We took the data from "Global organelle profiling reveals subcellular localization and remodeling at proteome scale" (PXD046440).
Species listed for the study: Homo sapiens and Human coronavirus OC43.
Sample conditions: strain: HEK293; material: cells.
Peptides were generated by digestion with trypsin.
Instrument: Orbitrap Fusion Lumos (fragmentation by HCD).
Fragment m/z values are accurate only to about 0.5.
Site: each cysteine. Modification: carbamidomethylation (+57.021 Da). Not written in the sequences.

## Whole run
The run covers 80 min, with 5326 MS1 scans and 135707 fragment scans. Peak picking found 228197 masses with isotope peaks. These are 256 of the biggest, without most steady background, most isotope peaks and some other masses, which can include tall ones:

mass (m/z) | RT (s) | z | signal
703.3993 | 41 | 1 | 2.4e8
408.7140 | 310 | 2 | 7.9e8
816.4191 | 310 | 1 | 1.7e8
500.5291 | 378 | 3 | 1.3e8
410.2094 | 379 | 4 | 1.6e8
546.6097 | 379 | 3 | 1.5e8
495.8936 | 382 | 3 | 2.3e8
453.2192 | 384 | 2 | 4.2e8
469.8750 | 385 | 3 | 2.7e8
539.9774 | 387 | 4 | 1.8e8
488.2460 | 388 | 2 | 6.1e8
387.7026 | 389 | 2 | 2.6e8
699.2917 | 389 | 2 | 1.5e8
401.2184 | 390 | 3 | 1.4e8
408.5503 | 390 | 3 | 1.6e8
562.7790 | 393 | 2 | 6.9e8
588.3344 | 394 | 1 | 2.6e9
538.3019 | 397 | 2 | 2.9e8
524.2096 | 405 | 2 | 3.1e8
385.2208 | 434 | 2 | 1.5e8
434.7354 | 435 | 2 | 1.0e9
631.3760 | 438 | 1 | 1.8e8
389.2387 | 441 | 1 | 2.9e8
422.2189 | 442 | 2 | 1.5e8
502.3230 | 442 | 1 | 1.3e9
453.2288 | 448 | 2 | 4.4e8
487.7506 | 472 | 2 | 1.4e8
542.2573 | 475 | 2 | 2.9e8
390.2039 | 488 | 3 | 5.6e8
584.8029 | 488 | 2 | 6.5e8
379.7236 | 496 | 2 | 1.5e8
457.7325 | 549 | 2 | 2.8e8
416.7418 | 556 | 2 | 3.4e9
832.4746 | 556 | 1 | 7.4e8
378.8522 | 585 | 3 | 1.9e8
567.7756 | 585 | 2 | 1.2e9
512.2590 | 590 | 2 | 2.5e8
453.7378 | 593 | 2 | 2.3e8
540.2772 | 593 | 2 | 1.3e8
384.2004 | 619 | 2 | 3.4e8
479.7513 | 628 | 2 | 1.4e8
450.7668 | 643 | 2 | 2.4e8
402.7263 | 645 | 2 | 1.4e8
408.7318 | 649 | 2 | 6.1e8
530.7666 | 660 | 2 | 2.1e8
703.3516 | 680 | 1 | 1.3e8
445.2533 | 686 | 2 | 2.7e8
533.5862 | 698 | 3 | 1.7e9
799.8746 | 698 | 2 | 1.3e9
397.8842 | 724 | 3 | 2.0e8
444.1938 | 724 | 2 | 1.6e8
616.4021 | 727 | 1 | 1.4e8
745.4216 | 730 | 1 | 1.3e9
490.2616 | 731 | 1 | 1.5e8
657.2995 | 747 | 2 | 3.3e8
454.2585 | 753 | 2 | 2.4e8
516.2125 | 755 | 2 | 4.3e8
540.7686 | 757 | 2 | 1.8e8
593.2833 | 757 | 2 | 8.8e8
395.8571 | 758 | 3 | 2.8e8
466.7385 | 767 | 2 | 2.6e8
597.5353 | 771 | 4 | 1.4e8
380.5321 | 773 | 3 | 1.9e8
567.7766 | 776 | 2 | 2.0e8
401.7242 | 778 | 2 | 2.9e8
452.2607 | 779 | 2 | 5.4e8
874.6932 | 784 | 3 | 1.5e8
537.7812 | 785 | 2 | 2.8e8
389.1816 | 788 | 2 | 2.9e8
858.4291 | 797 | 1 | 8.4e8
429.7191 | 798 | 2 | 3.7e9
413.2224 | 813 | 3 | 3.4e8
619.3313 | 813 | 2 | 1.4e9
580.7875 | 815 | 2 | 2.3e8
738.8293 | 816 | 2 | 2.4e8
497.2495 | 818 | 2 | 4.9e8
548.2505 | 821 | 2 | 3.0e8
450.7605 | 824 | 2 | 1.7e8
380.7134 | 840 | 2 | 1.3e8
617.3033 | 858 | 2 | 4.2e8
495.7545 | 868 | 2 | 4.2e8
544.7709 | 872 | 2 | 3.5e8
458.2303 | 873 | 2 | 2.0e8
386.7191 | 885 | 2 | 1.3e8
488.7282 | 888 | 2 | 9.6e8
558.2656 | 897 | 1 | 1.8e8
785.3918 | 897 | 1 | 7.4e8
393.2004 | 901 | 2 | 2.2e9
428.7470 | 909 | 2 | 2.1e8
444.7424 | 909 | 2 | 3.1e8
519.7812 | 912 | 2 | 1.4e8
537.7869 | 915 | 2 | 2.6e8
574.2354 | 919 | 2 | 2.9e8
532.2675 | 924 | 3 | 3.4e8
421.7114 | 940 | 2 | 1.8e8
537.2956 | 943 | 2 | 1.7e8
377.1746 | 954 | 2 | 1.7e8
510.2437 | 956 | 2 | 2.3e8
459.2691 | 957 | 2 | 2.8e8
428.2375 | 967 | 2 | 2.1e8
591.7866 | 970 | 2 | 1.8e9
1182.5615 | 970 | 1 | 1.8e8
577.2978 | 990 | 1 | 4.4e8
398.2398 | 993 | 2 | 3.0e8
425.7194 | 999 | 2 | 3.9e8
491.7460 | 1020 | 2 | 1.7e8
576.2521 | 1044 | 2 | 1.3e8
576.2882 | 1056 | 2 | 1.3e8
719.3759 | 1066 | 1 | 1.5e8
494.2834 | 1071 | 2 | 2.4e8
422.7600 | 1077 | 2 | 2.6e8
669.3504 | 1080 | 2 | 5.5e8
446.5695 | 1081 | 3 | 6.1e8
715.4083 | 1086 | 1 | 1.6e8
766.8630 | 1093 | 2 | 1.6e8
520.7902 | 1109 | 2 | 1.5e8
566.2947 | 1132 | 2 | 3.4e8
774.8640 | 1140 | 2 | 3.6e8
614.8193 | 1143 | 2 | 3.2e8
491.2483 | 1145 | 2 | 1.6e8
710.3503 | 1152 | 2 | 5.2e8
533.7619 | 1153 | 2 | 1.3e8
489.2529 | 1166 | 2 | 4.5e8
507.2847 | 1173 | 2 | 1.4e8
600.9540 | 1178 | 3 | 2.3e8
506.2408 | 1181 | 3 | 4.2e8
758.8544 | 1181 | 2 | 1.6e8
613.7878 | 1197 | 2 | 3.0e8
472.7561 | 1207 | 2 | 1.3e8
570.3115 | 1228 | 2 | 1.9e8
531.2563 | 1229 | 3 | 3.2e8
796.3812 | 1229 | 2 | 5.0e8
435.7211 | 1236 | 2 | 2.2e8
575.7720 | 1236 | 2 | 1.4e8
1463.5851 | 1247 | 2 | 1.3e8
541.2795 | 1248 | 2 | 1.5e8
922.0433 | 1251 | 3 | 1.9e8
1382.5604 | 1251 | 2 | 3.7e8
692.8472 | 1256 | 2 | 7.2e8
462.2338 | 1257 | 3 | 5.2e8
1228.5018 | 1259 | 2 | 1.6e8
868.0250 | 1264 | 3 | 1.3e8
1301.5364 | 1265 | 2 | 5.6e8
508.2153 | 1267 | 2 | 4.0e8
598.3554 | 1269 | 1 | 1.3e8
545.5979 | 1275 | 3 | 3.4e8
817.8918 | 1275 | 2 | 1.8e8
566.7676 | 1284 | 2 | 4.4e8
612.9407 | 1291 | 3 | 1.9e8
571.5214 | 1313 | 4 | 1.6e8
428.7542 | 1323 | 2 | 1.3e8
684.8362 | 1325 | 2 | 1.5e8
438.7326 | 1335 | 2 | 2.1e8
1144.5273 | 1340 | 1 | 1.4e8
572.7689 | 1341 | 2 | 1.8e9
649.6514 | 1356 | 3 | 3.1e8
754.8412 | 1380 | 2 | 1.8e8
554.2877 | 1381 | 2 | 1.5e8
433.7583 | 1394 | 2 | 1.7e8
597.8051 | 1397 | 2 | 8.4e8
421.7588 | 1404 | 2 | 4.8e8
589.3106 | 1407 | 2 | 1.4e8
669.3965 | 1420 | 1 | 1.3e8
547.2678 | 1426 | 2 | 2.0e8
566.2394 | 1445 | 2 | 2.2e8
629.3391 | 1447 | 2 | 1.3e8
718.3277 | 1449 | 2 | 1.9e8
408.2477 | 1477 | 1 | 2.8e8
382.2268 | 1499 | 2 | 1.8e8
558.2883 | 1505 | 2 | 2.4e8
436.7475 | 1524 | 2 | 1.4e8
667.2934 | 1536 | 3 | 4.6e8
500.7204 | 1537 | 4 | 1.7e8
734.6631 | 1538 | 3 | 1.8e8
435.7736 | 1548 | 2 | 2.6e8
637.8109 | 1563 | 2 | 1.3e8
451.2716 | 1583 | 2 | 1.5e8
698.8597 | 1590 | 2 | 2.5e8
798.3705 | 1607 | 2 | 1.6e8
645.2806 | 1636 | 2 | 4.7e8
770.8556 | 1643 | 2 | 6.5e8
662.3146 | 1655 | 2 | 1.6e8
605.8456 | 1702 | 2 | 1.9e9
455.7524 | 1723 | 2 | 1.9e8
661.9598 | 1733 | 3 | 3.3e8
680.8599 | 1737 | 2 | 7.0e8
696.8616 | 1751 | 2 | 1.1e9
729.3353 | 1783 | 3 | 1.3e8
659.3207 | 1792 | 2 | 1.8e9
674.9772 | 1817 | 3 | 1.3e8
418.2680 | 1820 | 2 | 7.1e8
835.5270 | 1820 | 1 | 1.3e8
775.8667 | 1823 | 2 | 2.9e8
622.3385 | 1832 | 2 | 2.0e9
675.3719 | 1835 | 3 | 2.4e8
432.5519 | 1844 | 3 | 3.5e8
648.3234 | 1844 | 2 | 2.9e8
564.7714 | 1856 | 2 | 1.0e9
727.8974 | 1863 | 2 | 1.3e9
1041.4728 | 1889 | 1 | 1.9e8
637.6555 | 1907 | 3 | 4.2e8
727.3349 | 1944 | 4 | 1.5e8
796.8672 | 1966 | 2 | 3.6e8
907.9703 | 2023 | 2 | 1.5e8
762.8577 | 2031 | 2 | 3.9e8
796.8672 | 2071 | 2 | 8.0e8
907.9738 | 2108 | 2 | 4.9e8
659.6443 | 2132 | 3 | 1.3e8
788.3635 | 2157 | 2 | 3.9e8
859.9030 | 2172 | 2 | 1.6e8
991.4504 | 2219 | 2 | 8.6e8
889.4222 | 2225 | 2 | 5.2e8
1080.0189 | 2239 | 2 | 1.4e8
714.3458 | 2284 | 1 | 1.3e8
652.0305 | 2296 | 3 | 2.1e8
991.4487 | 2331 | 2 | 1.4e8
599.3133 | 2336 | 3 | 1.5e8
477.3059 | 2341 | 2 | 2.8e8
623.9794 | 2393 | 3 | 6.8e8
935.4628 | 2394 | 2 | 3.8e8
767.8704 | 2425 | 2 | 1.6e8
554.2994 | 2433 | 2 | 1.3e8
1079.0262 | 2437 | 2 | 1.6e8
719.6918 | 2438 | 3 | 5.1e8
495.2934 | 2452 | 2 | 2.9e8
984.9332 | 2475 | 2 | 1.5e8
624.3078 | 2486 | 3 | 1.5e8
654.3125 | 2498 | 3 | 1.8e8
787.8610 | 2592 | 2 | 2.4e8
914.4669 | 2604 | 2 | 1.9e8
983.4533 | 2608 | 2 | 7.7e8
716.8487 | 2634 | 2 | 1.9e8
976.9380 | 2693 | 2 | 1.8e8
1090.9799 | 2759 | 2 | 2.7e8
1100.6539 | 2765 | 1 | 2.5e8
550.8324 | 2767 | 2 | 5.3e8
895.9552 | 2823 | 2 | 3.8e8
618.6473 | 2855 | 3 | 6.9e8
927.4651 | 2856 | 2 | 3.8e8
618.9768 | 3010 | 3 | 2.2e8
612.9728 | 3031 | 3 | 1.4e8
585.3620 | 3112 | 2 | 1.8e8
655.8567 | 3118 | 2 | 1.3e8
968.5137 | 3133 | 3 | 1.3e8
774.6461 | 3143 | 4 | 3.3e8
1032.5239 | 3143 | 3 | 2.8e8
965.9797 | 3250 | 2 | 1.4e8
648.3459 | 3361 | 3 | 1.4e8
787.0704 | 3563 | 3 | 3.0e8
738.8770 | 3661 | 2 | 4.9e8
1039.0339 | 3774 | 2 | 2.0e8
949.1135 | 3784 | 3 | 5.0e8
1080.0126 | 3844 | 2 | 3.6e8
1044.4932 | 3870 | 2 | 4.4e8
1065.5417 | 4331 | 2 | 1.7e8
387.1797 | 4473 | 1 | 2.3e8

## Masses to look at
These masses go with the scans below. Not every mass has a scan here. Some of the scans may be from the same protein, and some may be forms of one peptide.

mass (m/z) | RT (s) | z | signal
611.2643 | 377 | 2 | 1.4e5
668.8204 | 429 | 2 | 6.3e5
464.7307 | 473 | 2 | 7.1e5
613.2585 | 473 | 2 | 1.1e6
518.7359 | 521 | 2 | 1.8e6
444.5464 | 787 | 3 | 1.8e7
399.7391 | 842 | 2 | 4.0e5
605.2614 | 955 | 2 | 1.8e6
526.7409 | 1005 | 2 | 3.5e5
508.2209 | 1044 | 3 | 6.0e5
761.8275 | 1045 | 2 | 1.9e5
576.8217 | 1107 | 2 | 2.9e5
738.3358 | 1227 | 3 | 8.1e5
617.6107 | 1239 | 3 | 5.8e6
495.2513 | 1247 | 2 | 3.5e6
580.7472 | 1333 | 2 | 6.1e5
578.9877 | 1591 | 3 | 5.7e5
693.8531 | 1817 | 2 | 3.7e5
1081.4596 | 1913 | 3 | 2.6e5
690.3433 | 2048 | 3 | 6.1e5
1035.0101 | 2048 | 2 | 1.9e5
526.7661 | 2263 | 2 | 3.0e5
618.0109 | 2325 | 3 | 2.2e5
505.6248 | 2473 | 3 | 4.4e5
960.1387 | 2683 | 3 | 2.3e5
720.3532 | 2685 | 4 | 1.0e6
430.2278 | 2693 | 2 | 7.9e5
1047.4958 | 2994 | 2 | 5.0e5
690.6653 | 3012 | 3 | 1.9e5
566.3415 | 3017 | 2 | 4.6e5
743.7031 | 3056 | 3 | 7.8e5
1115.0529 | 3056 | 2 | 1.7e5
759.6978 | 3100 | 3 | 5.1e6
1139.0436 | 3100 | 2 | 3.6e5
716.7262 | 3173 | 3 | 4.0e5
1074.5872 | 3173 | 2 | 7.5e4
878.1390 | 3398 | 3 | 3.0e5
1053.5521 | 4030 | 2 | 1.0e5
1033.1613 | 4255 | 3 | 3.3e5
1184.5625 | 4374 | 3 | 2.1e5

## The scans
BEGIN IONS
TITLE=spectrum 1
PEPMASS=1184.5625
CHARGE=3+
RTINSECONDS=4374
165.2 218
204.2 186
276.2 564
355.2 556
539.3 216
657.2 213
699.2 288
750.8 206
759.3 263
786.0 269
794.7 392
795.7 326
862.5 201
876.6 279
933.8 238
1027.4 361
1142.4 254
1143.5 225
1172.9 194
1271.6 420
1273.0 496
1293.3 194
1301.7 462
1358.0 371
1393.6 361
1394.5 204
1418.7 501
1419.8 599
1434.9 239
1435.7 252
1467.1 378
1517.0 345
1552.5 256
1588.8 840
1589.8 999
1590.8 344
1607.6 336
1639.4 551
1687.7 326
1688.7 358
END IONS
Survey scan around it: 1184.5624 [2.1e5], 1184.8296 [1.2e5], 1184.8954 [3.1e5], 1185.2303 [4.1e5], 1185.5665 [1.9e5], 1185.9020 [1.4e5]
Candidate peptides:
  FQSSAVM(ox)ALQEASEAYLVGLFEDTNLCAIHAK with a sodium ion in place of a proton (+21.982 Da) (unlocalised) (confidence 40%)
From: Histone H3.2 (H3C15, Q71DI3), if the peptide is right
Peak identities: {"y3": 355.2, "y5": 539.3, "y6": 699.2, "y9": 1027.4, "y10": 1142.4, "y11": 1271.6, "y12": 1418.7, "y14": 1588.8, "y15": 1687.7, "y24 2+": 1358.0, "y25 2+": 1393.6, "y26 2+": 1467.1, "b2": 276.2, "b14 2+": 759.3, "b16 2+": 876.6, "y10 M+1": 1143.5, "y14 M+1": 1589.8, "y15 M+1": 1688.7}

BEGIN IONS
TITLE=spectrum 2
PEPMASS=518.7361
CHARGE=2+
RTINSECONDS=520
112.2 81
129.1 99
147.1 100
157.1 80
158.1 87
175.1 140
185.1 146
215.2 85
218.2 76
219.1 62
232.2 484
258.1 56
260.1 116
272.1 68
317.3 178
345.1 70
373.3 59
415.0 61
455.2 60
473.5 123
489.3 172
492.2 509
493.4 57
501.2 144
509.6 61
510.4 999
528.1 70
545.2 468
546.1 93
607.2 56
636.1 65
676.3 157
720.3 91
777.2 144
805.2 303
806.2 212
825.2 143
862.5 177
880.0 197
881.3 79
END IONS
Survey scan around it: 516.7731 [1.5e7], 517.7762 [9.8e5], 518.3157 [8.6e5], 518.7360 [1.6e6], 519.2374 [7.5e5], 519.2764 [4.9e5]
Candidate peptides:
  RCLDMEGR (confidence 99%)
From: Angiomotin (AMOT, Q4VCS5)
Peak identities: {"y1": 175.1, "y2": 232.2, "y4": 492.2, "y5": 607.2, "y6": 720.3, "b2": 317.3, "b4": 545.2, "b5": 676.3, "b6": 805.2, "b7": 862.5, "y1-H2O": 157.1, "y1-NH3": 158.1, "y2-NH3": 215.2, "b4-NH3": 528.1, "a1": 129.1, "p-H2O 2+": 509.6, "y4 M+1": 493.4, "b4 M+1": 546.1}

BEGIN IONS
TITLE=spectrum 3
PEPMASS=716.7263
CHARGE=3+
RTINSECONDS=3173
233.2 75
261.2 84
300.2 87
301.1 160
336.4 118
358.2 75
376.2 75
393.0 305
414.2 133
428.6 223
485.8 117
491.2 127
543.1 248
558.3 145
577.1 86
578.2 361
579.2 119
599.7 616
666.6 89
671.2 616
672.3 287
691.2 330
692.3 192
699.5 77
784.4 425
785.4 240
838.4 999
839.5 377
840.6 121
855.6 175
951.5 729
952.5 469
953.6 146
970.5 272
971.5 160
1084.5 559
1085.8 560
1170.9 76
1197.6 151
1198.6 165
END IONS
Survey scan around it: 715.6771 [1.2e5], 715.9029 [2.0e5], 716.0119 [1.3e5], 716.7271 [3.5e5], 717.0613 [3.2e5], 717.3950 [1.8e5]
Candidate peptides:
  RQATTIIADNIIFLSDQTK (confidence 99%)
From: Single-stranded DNA-binding protein, mitochondrial (SSBP1, Q04837)
Peak identities: {"y3": 376.2, "y4": 491.2, "y5": 578.2, "y6": 691.2, "y7": 838.4, "y8": 951.5, "b5": 558.3, "b6": 671.2, "b6 2+": 336.4, "b7": 784.4, "b7 2+": 393.0, "b8": 855.6, "b8 2+": 428.6, "b9": 970.5, "b9 2+": 485.8, "b10": 1084.5, "b10 2+": 543.1, "b11": 1197.6, "b11 2+": 599.7, "y3-H2O": 358.2, "y5 M+1": 579.2, "b6 M+1": 672.3, "y6 M+1": 692.3, "b7 M+1": 785.4, "y7 M+1": 839.5, "y8 M+1": 952.5, "b9 M+1": 971.5}

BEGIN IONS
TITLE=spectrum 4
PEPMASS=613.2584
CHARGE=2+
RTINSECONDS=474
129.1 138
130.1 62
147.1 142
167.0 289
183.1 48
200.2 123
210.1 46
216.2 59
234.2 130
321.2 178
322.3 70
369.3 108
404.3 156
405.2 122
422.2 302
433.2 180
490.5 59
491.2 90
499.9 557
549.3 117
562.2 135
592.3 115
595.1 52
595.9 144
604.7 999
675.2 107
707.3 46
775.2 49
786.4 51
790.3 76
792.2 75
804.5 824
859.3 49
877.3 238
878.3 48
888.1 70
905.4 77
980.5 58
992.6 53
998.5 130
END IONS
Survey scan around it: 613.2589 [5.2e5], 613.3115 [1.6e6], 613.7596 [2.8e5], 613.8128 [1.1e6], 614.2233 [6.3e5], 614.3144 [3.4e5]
Candidate peptides:
  GSGM(ox)SDLEGSGGR (confidence 90%)
From: Proline-rich protein 5 (PRR5, P85299)
Peak identities: {"y5": 433.2, "y6": 562.2, "y7": 675.2, "y8": 790.3, "y9": 877.3, "y9-H2O": 859.3, "b8-H2O": 775.2, "y9 M+1": 878.3}

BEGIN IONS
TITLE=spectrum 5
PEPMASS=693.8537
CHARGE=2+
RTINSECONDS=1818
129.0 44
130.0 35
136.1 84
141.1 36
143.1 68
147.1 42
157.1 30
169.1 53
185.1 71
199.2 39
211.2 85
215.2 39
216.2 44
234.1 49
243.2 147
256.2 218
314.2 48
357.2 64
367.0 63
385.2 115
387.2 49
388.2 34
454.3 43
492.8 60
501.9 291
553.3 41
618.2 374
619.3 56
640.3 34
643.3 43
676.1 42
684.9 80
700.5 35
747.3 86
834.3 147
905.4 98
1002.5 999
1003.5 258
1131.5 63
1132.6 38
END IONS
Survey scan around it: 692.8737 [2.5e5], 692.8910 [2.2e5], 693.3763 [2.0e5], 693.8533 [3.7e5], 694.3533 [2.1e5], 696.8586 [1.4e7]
Candidate peptides:
  AALEPASEPGFAAR (confidence 99%)
From: Protein phosphatase 1 regulatory subunit 3E (PPP1R3E, Q9H7J1)
Peak identities: {"y6": 618.2, "y7": 747.3, "y8": 834.3, "y9": 905.4, "y10": 1002.5, "y10 2+": 501.9, "y11": 1131.5, "b2": 143.1, "b3": 256.2, "b4": 385.2, "b6": 553.3, "b7": 640.3, "y1-H2O": 157.1, "b4-H2O": 367.0, "a4": 357.2, "a5": 454.3, "p-H2O 2+": 684.9, "y6 M+1": 619.3, "y10 M+1": 1003.5, "y11 M+1": 1132.6}

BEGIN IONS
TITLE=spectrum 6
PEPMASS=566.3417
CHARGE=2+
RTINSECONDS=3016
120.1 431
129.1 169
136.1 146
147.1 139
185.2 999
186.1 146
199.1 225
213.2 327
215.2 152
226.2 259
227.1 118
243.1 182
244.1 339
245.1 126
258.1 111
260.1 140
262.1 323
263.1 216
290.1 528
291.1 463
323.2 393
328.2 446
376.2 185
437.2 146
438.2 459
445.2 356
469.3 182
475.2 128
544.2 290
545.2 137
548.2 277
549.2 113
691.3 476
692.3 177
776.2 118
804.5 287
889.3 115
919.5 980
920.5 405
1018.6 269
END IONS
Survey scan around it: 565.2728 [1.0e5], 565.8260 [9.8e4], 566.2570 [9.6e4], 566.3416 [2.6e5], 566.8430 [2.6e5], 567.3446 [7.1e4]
Candidate peptides:
  IVDLFVGQLK (confidence 99%)
From: Ubiquitin carboxyl-terminal hydrolase 21 (USP21, Q9UK80)
Peak identities: {"y1": 147.1, "y2": 260.1, "y4": 445.2, "y5": 544.2, "y6": 691.3, "y7": 804.5, "y8": 919.5, "y9": 1018.6, "b2": 213.2, "b3": 328.2, "y1-H2O": 129.1, "y2-NH3": 243.1, "a2": 185.2, "imm. F": 120.1, "y5 M+1": 545.2, "y6 M+1": 692.3, "y8 M+1": 920.5}

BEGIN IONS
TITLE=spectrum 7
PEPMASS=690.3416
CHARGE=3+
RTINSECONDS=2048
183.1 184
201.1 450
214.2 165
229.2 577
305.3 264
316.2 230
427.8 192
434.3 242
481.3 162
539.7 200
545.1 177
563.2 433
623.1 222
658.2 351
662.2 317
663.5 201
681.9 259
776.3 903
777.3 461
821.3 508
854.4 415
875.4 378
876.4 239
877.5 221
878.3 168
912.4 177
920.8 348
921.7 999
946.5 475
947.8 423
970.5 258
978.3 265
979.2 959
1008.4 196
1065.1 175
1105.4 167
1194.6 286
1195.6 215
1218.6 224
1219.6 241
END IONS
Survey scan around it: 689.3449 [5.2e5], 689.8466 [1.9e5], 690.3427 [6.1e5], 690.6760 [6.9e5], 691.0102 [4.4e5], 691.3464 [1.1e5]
Candidate peptides:
  IDSIADHVNSAAVNVEEGTK (confidence 99%)
From: Syntaxin-17 (STX17, P56962)
Peak identities: {"y3": 305.3, "y4": 434.3, "y5": 563.2, "y6": 662.2, "y7": 776.3, "y8": 875.4, "y9": 946.5, "y12": 1218.6, "y16 2+": 821.3, "y18 2+": 920.8, "y19 2+": 978.3, "b2": 229.2, "b3": 316.2, "b12": 1194.6, "b11-H2O": 1105.4, "a2": 201.1, "y7 M+1": 777.3, "y8 M+1": 876.4, "b12 M+1": 1195.6}

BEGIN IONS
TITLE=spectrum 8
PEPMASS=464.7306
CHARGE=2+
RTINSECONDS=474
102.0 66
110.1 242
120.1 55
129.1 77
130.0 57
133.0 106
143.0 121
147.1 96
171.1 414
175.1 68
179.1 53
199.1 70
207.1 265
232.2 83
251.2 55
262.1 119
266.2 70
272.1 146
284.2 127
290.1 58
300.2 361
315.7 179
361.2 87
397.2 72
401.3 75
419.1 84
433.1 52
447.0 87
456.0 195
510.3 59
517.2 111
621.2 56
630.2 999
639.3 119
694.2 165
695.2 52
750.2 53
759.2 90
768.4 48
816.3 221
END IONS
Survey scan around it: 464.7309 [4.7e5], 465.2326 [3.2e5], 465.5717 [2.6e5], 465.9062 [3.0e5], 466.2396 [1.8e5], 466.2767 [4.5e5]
Candidate peptides:
  CEEILHK (confidence 99%)
From: Tyrosine-protein kinase BAZ1B (BAZ1B, Q9UIG0)
Peak identities: {"y1": 147.1, "y2": 284.2, "y3": 397.2, "y4": 510.3, "y5": 639.3, "y6": 768.4, "b2": 290.1, "b3": 419.1, "y1-H2O": 129.1, "y2-H2O": 266.2, "b2-H2O": 272.1, "a1": 133.0, "a2": 262.1, "p-H2O 2+": 456.0, "imm. H": 110.1}

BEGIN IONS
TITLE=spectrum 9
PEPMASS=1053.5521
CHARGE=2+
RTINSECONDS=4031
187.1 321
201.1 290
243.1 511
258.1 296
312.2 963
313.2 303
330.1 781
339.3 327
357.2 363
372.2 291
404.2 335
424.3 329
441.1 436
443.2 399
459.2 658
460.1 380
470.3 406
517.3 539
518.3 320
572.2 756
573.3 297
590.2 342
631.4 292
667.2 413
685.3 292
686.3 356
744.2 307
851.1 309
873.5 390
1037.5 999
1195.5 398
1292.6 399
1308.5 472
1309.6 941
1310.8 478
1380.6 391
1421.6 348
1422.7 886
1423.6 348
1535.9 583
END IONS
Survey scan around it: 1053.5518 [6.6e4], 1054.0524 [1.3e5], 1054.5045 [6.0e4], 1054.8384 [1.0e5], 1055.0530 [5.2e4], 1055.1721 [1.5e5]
Candidate peptides:
  ISELEIINSSFENILQEK (confidence 99%)
From: Centromere protein F (CENPF, P49454)
Peak identities: {"y3": 404.2, "y4": 517.3, "y7": 873.5, "y11": 1308.5, "y12": 1421.6, "b2": 201.1, "b3": 330.1, "b4": 443.2, "b5": 572.2, "b6": 685.3, "y2-H2O": 258.1, "b6-H2O": 667.2, "b5 M+1": 573.3}

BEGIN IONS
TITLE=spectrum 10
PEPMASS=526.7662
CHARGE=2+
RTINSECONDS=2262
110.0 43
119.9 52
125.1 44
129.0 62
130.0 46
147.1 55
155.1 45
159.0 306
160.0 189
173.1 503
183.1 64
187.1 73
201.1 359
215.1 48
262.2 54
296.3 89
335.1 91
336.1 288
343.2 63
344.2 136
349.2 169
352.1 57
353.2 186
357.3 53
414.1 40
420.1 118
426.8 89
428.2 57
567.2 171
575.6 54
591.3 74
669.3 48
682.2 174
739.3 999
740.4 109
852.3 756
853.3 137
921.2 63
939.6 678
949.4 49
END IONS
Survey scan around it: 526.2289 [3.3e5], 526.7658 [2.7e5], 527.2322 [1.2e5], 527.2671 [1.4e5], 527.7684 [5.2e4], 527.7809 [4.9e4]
Candidate peptides:
  LSLGDFASDK (confidence 99%)
From: Ubiquitin carboxyl-terminal hydrolase 21 (USP21, Q9UK80)
Peak identities: {"y1": 147.1, "y2": 262.2, "y3": 349.2, "y4": 420.1, "y5": 567.2, "y6": 682.2, "y7": 739.3, "y8": 852.3, "y8 2+": 426.8, "y9": 939.6, "b2": 201.1, "y1-H2O": 129.0, "y9-H2O": 921.2, "b2-H2O": 183.1, "b3-H2O": 296.3, "b4-H2O": 353.2, "a2": 173.1, "a4": 343.2, "imm. F": 119.9, "y7 M+1": 740.4, "y8 M+1": 853.3}

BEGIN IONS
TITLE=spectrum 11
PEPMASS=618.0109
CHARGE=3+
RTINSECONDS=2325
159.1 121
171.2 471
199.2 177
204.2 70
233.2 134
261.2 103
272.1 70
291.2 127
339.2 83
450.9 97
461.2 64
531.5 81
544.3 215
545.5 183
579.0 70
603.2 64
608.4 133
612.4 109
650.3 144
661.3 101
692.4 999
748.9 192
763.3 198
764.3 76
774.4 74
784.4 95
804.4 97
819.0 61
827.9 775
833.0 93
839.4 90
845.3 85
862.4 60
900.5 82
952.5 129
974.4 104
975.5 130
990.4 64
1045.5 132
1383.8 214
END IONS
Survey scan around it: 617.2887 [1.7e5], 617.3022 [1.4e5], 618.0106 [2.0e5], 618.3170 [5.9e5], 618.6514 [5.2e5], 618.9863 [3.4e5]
Candidate peptides:
  TLRPDQQLHIFNTLR (confidence 85%)
From: Phosphatidate cytidylyltransferase 2 (CDS2, O95674)
Peak identities: {"y5": 650.3, "y6": 763.3, "y7": 900.5, "y7 2+": 450.9, "y11 2+": 692.4, "b8": 952.5, "b7 or b14 2+": 839.4, "y6 M+1": 764.3}

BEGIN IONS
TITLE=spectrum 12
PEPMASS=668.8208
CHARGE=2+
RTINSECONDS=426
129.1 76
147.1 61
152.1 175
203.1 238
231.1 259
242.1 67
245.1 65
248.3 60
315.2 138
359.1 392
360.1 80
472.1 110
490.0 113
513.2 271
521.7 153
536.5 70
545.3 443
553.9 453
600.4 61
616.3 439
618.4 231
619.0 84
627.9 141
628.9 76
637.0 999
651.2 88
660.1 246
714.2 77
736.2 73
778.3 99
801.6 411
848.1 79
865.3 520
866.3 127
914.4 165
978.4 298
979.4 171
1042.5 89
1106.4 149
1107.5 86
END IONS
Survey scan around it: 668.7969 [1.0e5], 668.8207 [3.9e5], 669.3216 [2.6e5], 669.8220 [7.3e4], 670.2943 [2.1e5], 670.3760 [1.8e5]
Candidate peptides:
  TEQLSCM(ox)RPAK (confidence 99%)
From: Angiomotin (AMOT, Q4VCS5)
Peak identities: {"y1": 147.1, "y3": 315.2, "y5": 618.4, "y6": 778.3, "y7": 865.3, "y8": 978.4, "y8 2+": 490.0, "y9": 1106.4, "y9 2+": 553.9, "b2": 231.1, "b3": 359.1, "b4": 472.1, "y1-H2O": 129.1, "y5-H2O": 600.4, "a2": 203.1, "p-H2O 2+": 660.1, "b3 M+1": 360.1, "y8 M+1": 979.4, "y9 M+1": 1107.5}

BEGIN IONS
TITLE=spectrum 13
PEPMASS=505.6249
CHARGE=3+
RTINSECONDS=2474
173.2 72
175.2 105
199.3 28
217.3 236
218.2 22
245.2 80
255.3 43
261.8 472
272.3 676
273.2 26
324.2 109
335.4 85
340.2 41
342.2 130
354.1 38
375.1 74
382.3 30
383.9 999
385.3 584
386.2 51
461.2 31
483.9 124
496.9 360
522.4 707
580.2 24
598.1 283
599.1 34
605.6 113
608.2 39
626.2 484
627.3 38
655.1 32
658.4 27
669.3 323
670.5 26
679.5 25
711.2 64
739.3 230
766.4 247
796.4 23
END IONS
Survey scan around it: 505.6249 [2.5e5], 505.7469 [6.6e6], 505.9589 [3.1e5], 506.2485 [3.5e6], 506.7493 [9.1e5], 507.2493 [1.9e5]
Candidate peptides:
  RDHLLLPAISHNK selected as M+1 (confidence 75%)
Peak identities: {"y5": 598.1, "y6": 669.3, "y6 2+": 335.4, "y7": 766.4, "y7 2+": 383.9, "y9 2+": 496.9, "y12 2+": 679.5, "b2": 272.3, "b4": 522.4, "b4 2+": 261.8, "y5 M+1": 599.1, "y6 M+1": 670.5}

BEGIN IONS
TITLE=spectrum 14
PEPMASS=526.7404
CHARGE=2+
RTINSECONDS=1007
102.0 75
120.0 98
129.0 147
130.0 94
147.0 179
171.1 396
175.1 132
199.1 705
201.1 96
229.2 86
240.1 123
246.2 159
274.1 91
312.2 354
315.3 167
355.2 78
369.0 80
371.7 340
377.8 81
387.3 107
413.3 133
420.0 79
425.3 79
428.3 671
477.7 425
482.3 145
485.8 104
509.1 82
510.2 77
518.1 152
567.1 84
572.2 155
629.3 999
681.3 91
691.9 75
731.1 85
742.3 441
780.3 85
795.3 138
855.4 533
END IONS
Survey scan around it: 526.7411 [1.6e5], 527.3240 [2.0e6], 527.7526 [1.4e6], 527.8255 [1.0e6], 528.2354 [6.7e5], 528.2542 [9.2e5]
Candidate peptides:
  EQDLM(ox)CIK (confidence 60%)
Peak identities: {"y1": 147.0, "y3": 420.0, "y4": 567.1, "y6": 795.3, "y1-H2O": 129.0, "b2-H2O": 240.1, "b3-H2O": 355.2, "a1": 102.0}

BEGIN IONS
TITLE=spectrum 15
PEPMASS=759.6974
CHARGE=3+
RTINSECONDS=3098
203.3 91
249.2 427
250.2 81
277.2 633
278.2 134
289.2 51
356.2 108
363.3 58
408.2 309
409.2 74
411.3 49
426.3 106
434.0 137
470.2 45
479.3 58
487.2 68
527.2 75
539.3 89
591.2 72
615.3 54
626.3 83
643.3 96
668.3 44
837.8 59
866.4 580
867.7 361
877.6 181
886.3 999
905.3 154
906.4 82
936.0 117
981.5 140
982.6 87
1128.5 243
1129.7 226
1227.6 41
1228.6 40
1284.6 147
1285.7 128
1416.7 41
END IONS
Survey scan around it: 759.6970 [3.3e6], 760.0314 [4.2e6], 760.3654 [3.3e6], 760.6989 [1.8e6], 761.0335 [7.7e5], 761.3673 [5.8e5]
Candidate peptides:
  YIMVPSGNMGVFDPTEIHNR (confidence 99%)
From: Protein cornichon homolog 4 (CNIH4, Q9P003)
Peak identities: {"y2": 289.2, "y3": 426.3, "y4": 539.3, "y5": 668.3, "y7": 866.4, "y7 2+": 434.0, "y8": 981.5, "y9": 1128.5, "y10": 1227.6, "y11": 1284.6, "y11 2+": 643.3, "y15 2+": 837.8, "y16 2+": 886.3, "y16 3+": 591.2, "b2": 277.2, "b3": 408.2, "a2": 249.2, "a4": 479.3, "y8 M+1": 982.6, "y11 M+1": 1285.7}

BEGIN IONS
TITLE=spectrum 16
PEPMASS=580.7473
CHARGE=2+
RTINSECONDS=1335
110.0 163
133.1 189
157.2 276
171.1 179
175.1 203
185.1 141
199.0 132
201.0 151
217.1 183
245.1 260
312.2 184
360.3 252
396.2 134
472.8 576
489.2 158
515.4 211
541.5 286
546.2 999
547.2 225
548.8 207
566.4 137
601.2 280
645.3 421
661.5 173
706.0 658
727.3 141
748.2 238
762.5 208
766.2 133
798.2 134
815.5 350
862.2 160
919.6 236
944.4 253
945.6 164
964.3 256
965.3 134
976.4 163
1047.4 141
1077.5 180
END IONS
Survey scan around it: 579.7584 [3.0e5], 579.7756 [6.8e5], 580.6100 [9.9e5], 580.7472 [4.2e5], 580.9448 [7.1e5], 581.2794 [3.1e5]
Candidate peptides:
  DEIAHISDM(ox)N (confidence 90%)
From: Inhibitor of nuclear factor kappa-B kinase-interacting protein (IKBIP, Q70UQ0)
Peak identities: {"y1": 133.1, "b2": 245.1, "b5": 566.4, "b7": 766.2, "b7-H2O": 748.2, "a2": 217.1, "imm. H": 110.0}

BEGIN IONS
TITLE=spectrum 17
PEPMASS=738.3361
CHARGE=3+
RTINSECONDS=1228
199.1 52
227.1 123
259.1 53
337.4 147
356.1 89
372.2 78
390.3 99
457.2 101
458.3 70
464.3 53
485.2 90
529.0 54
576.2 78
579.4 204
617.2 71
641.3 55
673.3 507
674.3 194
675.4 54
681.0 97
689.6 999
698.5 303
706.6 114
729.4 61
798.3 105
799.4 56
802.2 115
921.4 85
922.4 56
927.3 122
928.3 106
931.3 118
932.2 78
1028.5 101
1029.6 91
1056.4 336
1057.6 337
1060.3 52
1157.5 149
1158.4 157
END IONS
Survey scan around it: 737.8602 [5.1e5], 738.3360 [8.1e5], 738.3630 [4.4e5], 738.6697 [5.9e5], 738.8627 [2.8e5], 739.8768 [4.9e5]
Candidate peptides:
  SQRPSLEEEPEEEPGEGGTR (confidence 99%)
From: Protein phosphatase 1 regulatory subunit 3E (PPP1R3E, Q9H7J1)
Peak identities: {"y4": 390.3, "y6": 576.2, "y7": 673.3, "y7 2+": 337.4, "y8": 802.2, "y9": 931.3, "y10": 1060.3, "y11": 1157.5, "y11 2+": 579.4, "y17 2+": 921.4, "b7": 798.3, "b8": 927.3, "b8 2+": 464.3, "b9": 1056.4, "b12 2+": 706.6, "y2-NH3": 259.1, "b2-NH3": 199.1, "a6": 641.3, "a9": 1028.5, "y7 M+1": 674.3, "b7 M+1": 799.4, "y9 M+1": 932.2}

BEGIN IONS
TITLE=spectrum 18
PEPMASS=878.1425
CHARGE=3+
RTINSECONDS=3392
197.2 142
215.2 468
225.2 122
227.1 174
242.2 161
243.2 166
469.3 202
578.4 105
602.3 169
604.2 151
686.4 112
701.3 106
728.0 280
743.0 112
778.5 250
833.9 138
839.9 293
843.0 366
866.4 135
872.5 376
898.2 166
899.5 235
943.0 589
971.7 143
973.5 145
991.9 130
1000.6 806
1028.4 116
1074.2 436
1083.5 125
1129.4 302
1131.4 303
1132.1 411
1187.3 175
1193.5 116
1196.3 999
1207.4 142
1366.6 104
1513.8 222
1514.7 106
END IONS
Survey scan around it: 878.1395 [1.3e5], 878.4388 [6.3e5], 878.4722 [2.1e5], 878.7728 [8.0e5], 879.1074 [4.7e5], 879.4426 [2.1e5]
Candidate peptides: unassigned

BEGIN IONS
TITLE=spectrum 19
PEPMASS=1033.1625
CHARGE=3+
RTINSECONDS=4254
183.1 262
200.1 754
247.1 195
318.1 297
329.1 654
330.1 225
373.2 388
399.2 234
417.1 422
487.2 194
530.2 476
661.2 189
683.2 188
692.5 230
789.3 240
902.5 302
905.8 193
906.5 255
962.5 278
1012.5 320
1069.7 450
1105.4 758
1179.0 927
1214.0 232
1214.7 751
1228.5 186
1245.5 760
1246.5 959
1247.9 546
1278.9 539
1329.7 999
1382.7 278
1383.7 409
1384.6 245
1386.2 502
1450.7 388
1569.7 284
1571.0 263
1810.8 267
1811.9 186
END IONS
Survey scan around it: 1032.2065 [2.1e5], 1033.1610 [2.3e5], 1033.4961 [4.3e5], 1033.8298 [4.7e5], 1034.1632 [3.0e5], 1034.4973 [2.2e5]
Candidate peptides:
  AQELTEAFADVIGALWHPDSCEAVNPTR (confidence 90%)
From: Ubiquitin carboxyl-terminal hydrolase 21 (USP21, Q9UK80)
Peak identities: {"y3": 373.2, "y4": 487.2, "y11": 1245.5, "y12": 1382.7, "y16 2+": 905.8, "y22 2+": 1214.0, "b2": 200.1, "b3": 329.1, "y11-NH3": 1228.5, "b2-NH3": 183.1}

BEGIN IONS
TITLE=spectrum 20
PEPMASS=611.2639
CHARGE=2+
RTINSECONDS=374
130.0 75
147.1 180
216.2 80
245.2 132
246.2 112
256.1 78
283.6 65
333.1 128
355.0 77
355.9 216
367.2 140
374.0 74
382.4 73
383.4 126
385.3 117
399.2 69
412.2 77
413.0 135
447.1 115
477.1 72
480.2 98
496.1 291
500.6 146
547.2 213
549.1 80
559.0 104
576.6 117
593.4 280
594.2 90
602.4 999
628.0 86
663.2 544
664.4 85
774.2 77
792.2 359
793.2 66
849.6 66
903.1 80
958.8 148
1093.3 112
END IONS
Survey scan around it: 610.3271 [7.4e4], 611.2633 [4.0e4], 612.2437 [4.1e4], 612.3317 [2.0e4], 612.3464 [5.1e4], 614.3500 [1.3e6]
Candidate peptides:
  QGDEESENSVK (confidence 99%)
From: Adenylate cyclase type 9 (ADCY9, O60503)
Peak identities: {"y1": 147.1, "y3": 333.1, "y4": 447.1, "y6": 663.2, "y7": 792.2, "y10": 1093.3, "y10 2+": 547.2, "b5": 559.0, "y1-NH3": 130.0, "y7-H2O": 774.2, "y8-H2O": 903.1, "b4-H2O": 412.2, "b4-NH3": 413.0, "b6-H2O": 628.0, "p-H2O 2+": 602.4, "y6 M+1": 664.4, "y7 M+1": 793.2}

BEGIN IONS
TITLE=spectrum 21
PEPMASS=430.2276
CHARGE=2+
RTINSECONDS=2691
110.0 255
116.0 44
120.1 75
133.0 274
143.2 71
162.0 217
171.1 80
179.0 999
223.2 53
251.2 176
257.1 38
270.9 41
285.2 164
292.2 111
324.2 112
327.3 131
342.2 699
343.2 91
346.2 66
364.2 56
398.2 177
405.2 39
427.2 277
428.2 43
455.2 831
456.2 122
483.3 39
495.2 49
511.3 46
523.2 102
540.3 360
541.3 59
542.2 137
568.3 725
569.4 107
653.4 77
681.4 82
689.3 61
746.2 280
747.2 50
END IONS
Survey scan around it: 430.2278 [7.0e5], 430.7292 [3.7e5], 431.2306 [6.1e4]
Candidate peptides:
  LGFHLLC (confidence 99%)
From: Protein cornichon homolog 4 (CNIH4, Q9P003)
Peak identities: {"y1": 179.0, "y2": 292.2, "y3": 405.2, "y4": 542.2, "y5": 689.3, "y6": 746.2, "b2": 171.1, "b4": 455.2, "b5": 568.3, "b6": 681.4, "y1-NH3": 162.0, "a2": 143.2, "a4": 427.2, "a5": 540.3, "a6": 653.4, "imm. H": 110.0, "imm. F": 120.1, "b4 M+1": 456.2, "b5 M+1": 569.4, "y6 M+1": 747.2}

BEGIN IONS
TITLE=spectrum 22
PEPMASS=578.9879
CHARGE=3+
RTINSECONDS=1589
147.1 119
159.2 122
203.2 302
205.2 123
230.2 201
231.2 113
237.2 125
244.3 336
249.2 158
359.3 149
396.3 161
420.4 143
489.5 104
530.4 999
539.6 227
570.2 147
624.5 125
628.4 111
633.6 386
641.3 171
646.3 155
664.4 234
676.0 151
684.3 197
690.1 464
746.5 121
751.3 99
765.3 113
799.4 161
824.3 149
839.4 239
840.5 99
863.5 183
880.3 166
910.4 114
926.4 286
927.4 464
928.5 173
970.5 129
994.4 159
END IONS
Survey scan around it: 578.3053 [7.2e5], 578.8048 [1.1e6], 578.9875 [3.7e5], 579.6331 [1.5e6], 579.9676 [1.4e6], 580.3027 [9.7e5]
Candidate peptides:
  RSLATVHPDSSNLIPK (confidence 65%)
From: Sideroflexin-4 (SFXN4, Q6P4A7), if the peptide is right
Peak identities: {"y1": 147.1, "y2": 244.3, "y9": 970.5, "b6": 628.4, "b7": 765.3, "b9 2+": 489.5, "b12 2+": 633.6, "b15 3+": 530.4, "b12-H2O 2+": 624.5, "y13 2+ or b13 2+": 690.1, "y14 2+ or b14 2+": 746.5}

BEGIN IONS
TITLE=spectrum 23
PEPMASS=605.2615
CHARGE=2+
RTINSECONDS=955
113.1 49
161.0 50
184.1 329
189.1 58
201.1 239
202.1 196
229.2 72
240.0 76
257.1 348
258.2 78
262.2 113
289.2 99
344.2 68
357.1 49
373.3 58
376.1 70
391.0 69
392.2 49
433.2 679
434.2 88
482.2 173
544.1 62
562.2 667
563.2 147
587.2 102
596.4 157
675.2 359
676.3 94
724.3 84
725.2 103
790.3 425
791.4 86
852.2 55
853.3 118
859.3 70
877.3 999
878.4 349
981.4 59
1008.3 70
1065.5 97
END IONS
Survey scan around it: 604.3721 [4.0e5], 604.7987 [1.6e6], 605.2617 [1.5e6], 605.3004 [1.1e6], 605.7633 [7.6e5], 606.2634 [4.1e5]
Relative to scan 4, the neutral mass is about 15.99 Da lighter. Recurring here: scan 4's y5, y6, y7, y8 and y9.
Candidate peptides:
  GSGMSDLEGSGGR (confidence 99%)
From: Proline-rich protein 5 (PRR5, P85299)
Peak identities: {"y3": 289.2, "y4": 376.1, "y5": 433.2, "y6": 562.2, "y7": 675.2, "y8": 790.3, "y9": 877.3, "y10": 1008.3, "y11": 1065.5, "y6-H2O": 544.1, "y9-H2O": 859.3, "b3-H2O": 184.1, "p-H2O 2+": 596.4, "y5 M+1": 434.2, "y6 M+1": 563.2, "y7 M+1": 676.3, "y8 M+1": 791.4, "y9 M+1": 878.4}

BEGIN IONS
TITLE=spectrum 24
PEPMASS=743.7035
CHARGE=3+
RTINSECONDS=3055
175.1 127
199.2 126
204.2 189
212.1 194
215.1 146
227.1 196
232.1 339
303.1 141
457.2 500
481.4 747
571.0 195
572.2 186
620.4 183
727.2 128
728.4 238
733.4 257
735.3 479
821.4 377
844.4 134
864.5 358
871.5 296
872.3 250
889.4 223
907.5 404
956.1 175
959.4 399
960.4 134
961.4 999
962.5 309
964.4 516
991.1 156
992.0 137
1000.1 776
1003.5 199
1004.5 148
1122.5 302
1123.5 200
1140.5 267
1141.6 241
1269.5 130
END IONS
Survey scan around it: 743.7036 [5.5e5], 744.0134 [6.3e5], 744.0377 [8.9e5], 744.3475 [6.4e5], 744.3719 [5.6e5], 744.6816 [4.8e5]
Candidate peptides:
  ACANATWNSIHNGVIAVFQR (confidence 99%)
From: Proline-rich protein 5 (PRR5, P85299)
Peak identities: {"y1": 175.1, "y5": 620.4, "y6": 733.4, "y8": 889.4, "y9": 1003.5, "y10": 1140.5, "y10 2+": 571.0, "y13 2+": 728.4, "y14 2+": 821.4, "y16 2+": 907.5, "b2": 232.1, "a2": 204.2, "y2 or b3": 303.1, "y15 2+ or y8-H2O": 871.5, "y17 2+ or b18 2+": 964.4, "y9 M+1": 1004.5, "y10 M+1": 1141.6}

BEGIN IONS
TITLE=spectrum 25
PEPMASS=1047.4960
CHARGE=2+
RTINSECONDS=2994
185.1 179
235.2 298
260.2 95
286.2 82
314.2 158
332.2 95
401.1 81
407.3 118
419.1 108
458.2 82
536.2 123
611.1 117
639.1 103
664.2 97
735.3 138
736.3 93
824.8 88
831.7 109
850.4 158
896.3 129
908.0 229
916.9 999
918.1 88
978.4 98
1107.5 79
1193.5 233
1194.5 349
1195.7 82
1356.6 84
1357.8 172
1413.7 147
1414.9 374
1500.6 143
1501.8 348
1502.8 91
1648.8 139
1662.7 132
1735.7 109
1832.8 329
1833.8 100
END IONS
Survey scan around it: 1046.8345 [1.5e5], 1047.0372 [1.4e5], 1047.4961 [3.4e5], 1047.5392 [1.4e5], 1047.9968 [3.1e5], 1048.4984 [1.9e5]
Candidate peptides:
  YVPSFSGYSQQDAQEFLK (confidence 99%)
From: Ubiquitin carboxyl-terminal hydrolase 21 (USP21, Q9UK80)
Peak identities: {"y2": 260.2, "y3": 407.3, "y4": 536.2, "y5": 664.2, "y6": 735.3, "y7": 850.4, "y8": 978.4, "y10": 1193.5, "y11": 1356.6, "y12": 1413.7, "y13": 1500.6, "y14 2+": 824.8, "a2": 235.2, "a3": 332.2, "a4": 419.1}

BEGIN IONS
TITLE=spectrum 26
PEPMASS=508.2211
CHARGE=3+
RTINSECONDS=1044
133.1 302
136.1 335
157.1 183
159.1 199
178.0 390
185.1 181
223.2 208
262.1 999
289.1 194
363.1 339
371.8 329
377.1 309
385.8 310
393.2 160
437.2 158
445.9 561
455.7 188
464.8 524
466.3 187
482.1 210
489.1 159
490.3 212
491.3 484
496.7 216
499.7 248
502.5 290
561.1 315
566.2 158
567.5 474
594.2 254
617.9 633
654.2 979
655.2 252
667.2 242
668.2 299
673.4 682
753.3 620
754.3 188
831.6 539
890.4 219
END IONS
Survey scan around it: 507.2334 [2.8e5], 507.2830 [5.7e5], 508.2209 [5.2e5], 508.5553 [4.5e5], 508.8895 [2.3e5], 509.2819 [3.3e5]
Candidate peptides:
  CQTGWHVYNDSR (confidence 99%)
From: Ubiquitin carboxyl-terminal hydrolase 21 (USP21, Q9UK80)
Peak identities: {"y2": 262.1, "y3": 377.1, "y4": 491.3, "y5": 654.2, "y6": 753.3, "y7": 890.4, "y7 2+": 445.9, "y9 2+": 567.5, "y10 2+": 617.9, "b2": 289.1, "b6 2+": 385.8, "y1-H2O": 157.1, "a1": 133.1, "y7-NH3 2+ or y7-H2O 2+": 437.2, "p-H2O 3+": 502.5, "imm. Y": 136.1, "imm. W": 159.1, "y5 M+1": 655.2, "y6 M+1": 754.3}

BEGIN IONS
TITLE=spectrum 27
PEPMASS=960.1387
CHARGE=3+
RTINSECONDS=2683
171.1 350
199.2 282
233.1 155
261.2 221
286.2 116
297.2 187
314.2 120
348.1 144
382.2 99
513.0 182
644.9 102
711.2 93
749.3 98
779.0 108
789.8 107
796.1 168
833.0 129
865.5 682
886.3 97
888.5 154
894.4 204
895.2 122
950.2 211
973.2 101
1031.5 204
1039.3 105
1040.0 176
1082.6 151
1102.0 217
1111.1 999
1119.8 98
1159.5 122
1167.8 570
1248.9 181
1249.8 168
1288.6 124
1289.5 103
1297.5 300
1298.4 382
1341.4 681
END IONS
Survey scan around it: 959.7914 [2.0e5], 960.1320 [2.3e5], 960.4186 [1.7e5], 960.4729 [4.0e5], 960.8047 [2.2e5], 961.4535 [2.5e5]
Candidate peptides:
  VVSPYLGTYGLHSSEGPFTHSCILEK (confidence 90%)
From: Proline-rich protein 5 (PRR5, P85299)
Peak identities: {"y6": 749.3, "y7": 886.3, "y11": 1288.6, "y17 2+": 950.2, "y18 2+": 1031.5, "y22 2+": 1248.9, "y22 3+": 833.0, "y23 2+": 1297.5, "y24 3+": 894.4, "b2": 199.2, "b3": 286.2, "b15 2+": 796.1, "a2": 171.1, "y11 M+1": 1289.5}

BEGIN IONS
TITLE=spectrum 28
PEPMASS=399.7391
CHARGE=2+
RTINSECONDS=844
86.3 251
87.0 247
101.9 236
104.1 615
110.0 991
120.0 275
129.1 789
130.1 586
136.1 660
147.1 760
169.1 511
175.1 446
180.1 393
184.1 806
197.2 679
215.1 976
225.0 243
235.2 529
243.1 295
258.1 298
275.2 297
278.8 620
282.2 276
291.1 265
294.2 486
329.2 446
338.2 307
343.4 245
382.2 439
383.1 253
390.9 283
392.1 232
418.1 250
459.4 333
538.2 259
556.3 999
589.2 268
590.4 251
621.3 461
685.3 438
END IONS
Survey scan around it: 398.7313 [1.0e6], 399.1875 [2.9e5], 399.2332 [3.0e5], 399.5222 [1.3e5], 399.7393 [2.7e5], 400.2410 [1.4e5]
Candidate peptides:
  LEPAIQK (confidence 98%)
From: Syntaxin-17 (STX17, P56962)
Peak identities: {"y1": 147.1, "y2": 275.2, "y4": 459.4, "y5": 556.3, "y5 2+": 278.8, "y6": 685.3, "y6 2+": 343.4, "b2": 243.1, "y1-H2O": 129.1, "y2-NH3": 258.1, "b2-H2O": 225.0, "a2": 215.1, "p-H2O 2+": 390.9}

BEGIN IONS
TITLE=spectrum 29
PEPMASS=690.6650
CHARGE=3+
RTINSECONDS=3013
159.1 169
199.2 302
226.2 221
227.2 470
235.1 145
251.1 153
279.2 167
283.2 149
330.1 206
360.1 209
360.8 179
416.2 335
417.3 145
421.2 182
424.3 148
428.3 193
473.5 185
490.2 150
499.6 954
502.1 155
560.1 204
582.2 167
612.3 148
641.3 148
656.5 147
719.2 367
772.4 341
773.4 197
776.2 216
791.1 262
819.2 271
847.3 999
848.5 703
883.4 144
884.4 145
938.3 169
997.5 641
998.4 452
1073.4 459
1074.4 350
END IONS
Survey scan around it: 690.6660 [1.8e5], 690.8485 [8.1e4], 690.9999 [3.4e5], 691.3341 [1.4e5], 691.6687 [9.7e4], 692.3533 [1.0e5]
Candidate peptides:
  GPEHPGSGGAPEPQGWIHFI (confidence 90%)
From: Protein phosphatase 1 regulatory subunit 3E (PPP1R3E, Q9H7J1)
Peak identities: {"y2": 279.2, "y3": 416.2, "y6": 772.4, "y8": 997.5, "y10 2+": 612.3, "b4": 421.2, "b8": 719.2, "b8 2+": 360.1, "b10": 847.3, "b10 2+": 424.3, "b12": 1073.4, "y7-NH3": 883.4, "a5": 490.2, "imm. W": 159.1, "y6 M+1": 773.4, "b10 M+1": 848.5, "y8 M+1": 998.4, "b12 M+1": 1074.4}

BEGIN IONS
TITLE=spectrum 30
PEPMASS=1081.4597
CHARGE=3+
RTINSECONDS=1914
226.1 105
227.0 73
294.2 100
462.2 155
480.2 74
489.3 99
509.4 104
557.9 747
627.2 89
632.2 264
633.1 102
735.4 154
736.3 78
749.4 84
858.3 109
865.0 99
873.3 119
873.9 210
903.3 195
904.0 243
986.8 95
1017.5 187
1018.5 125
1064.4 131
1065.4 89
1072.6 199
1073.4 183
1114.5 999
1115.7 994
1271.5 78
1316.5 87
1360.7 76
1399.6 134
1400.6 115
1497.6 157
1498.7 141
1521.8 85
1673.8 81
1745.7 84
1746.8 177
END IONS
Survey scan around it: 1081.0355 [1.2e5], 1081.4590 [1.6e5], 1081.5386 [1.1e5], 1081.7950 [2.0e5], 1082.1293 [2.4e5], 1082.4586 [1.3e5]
Candidate peptides:
  RHS(ph)VSEM(ox)TSCPEPQGFSDPPGQGPTGTFR (confidence 35%)
  RHSVS(ph)EM(ox)TSCPEPQGFSDPPGQGPTGTFR (confidence 30%)
  RHSVSEM(ox)TS(ph)CPEPQGFSDPPGQGPTGTFR (confidence 15%)
  RHSVSEM(ox)T(ph)SCPEPQGFSDPPGQGPTGTFR (confidence 5%)
The site of the modification is ambiguous.
From: Proline-rich protein 5 (PRR5, P85299)
Peak identities (first sequence): {"y4": 480.2, "y7": 735.4, "y10": 1017.5, "y10 2+": 509.4, "y11": 1114.5, "y11 2+": 557.9, "y13": 1316.5, "y17": 1745.7, "y17 2+": 873.3, "y19 2+": 986.8, "b2": 294.2, "b10": 1271.5, "b12": 1497.6, "b12-H3PO4": 1399.6, "b19-H3PO4 2+": 1064.4, "y7 M+1": 736.3, "y10 M+1": 1018.5, "b12-H3PO4 M+1": 1400.6, "b12 M+1": 1498.7}

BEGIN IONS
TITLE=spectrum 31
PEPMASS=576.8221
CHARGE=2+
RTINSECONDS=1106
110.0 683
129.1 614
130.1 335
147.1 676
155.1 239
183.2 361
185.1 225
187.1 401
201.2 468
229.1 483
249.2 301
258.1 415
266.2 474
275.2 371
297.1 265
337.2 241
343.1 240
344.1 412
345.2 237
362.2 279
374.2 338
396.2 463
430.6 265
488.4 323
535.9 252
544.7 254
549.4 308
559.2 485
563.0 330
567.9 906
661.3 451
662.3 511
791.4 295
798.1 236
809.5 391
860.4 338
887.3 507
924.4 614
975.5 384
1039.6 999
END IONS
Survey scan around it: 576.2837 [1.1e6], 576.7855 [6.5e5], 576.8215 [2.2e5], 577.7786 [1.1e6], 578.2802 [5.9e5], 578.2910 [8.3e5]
Candidate peptides:
  HQALLLDTNK (confidence 99%)
From: Centromere protein F (CENPF, P49454)
Peak identities: {"y1": 147.1, "y3": 362.2, "y8": 887.3, "b2": 266.2, "b3": 337.2, "b5": 563.0, "b7": 791.4, "y1-H2O": 129.1, "y6-H2O 2+": 343.1, "p-H2O 2+": 567.9}

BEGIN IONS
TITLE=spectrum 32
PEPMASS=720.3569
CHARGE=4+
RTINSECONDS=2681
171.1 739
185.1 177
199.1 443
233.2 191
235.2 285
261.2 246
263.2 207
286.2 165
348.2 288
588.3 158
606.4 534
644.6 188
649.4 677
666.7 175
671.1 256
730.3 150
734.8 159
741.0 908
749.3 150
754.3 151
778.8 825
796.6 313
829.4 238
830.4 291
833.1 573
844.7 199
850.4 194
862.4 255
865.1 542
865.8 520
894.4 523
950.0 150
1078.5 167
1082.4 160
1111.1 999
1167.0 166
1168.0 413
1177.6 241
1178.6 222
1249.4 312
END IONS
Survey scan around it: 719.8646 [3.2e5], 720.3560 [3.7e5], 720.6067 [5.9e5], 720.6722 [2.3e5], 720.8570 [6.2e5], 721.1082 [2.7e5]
Same neutral mass as scan 27, in a different charge state and at about the same time. The peaks in common include that scan's b2, b3, y6, y17 2+, y22 3+ and y24 3+.
Candidate peptides:
  VVSPYLGTYGLHSSEGPFTHSCILEK (confidence 90%)
From: Proline-rich protein 5 (PRR5, P85299)
Peak identities: {"y6": 749.3, "y14 2+": 796.6, "y15 2+": 865.1, "y17 2+": 950.0, "y19 2+": 1082.4, "y20 3+": 741.0, "y21 2+": 1167.0, "y21 3+": 778.8, "y22 3+": 833.1, "y24 3+": 894.4, "b2": 199.1, "b3": 286.2, "a2": 171.1, "b12 2+ or y11 2+": 644.6}

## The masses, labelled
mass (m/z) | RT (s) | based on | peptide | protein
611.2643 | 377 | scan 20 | QGDEESENSVK | ADCY9
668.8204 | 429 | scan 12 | TEQLSCM(ox)RPAK | AMOT
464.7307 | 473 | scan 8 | CEEILHK | BAZ1B
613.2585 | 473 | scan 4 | GSGM(ox)SDLEGSGGR | PRR5
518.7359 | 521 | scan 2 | RCLDMEGR | AMOT
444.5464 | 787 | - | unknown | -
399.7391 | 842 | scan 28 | LEPAIQK | STX17
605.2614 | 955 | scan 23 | GSGMSDLEGSGGR | PRR5
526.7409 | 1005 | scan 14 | EQDLM(ox)CIK (uncertain) | -
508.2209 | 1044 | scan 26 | CQTGWHVYNDSR | USP21
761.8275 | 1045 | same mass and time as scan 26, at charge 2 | CQTGWHVYNDSR | USP21
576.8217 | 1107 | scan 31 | HQALLLDTNK | CENPF
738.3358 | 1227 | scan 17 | SQRPSLEEEPEEEPGEGGTR | PPP1R3E
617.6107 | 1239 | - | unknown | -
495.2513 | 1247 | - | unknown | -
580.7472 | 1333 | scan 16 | DEIAHISDM(ox)N | IKBIP
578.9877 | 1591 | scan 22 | RSLATVHPDSSNLIPK (uncertain) | SFXN4, if the peptide is right
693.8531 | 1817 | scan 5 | AALEPASEPGFAAR | PPP1R3E
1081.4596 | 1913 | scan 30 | RHS(ph)VSEM(ox)TSCPEPQGFSDPPGQGPTGTFR (site uncertain) | PRR5
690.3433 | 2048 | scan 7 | IDSIADHVNSAAVNVEEGTK | STX17
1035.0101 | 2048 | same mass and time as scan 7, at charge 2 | IDSIADHVNSAAVNVEEGTK | STX17
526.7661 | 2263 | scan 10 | LSLGDFASDK | USP21
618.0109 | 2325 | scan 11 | TLRPDQQLHIFNTLR | CDS2
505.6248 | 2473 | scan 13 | RDHLLLPAISHNK selected as M+1 (uncertain) | -
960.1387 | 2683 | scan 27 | VVSPYLGTYGLHSSEGPFTHSCILEK | PRR5
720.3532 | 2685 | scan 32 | VVSPYLGTYGLHSSEGPFTHSCILEK | PRR5
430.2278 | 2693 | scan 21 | LGFHLLC | CNIH4
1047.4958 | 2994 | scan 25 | YVPSFSGYSQQDAQEFLK | USP21
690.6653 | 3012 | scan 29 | GPEHPGSGGAPEPQGWIHFI | PPP1R3E
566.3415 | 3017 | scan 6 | IVDLFVGQLK | USP21
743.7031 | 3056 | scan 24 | ACANATWNSIHNGVIAVFQR | PRR5
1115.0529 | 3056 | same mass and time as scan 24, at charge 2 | ACANATWNSIHNGVIAVFQR | PRR5
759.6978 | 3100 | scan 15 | YIMVPSGNMGVFDPTEIHNR | CNIH4
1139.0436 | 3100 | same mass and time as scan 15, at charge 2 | YIMVPSGNMGVFDPTEIHNR | CNIH4
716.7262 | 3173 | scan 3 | RQATTIIADNIIFLSDQTK | SSBP1
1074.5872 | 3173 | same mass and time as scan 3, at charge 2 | RQATTIIADNIIFLSDQTK | SSBP1
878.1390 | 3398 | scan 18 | unknown | -
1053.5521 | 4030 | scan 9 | ISELEIINSSFENILQEK | CENPF
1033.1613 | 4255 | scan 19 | AQELTEAFADVIGALWHPDSCEAVNPTR | USP21
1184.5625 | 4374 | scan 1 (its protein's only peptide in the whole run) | FQSSAVM(ox)ALQEASEAYLVGLFEDTNLCAIHAK with a sodium ion in place of a proton (+21.982 Da) (unlocalised) (only a guess) | H3C15, if the peptide is right (rests on one peptide)

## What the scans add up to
- Scans 2 and 12: 2 peptides of Angiomotin (AMOT, Q4VCS5). These scans cover residues 740-747 and 776-786 of its 1084 residues.
- Scans 4, 23, 24, 27, 30 and 32: 4 peptides of Proline-rich protein 5 (PRR5, P85299). These scans cover residues 37-56, 207-232, 280-308 and 372-384 of its 388 residues.
- Scans 5, 17 and 29: 3 peptides of Protein phosphatase 1 regulatory subunit 3E (PPP1R3E, Q9H7J1). These scans cover residues 29-48, 143-156 and 260-279 of its 279 residues.
- Scans 6, 10, 19, 25 and 26: 5 peptides of Ubiquitin carboxyl-terminal hydrolase 21 (USP21, Q9UK80). These scans cover residues 255-282, 290-307, 370-379, 487-496 and 525-536 of its 565 residues.
- Scans 7 and 28: 2 peptides of Syntaxin-17 (STX17, P56962). These scans cover residues 13-19 and 200-219 of its 302 residues.
- Scans 9 and 31: 2 peptides of Centromere protein F (CENPF, P49454). These scans cover residues 2408-2425 and 2710-2719 of its 3114 residues.
- Scans 15 and 21: 2 peptides of Protein cornichon homolog 4 (CNIH4, Q9P003). These scans cover residues 85-104 and 118-124 of its 139 residues.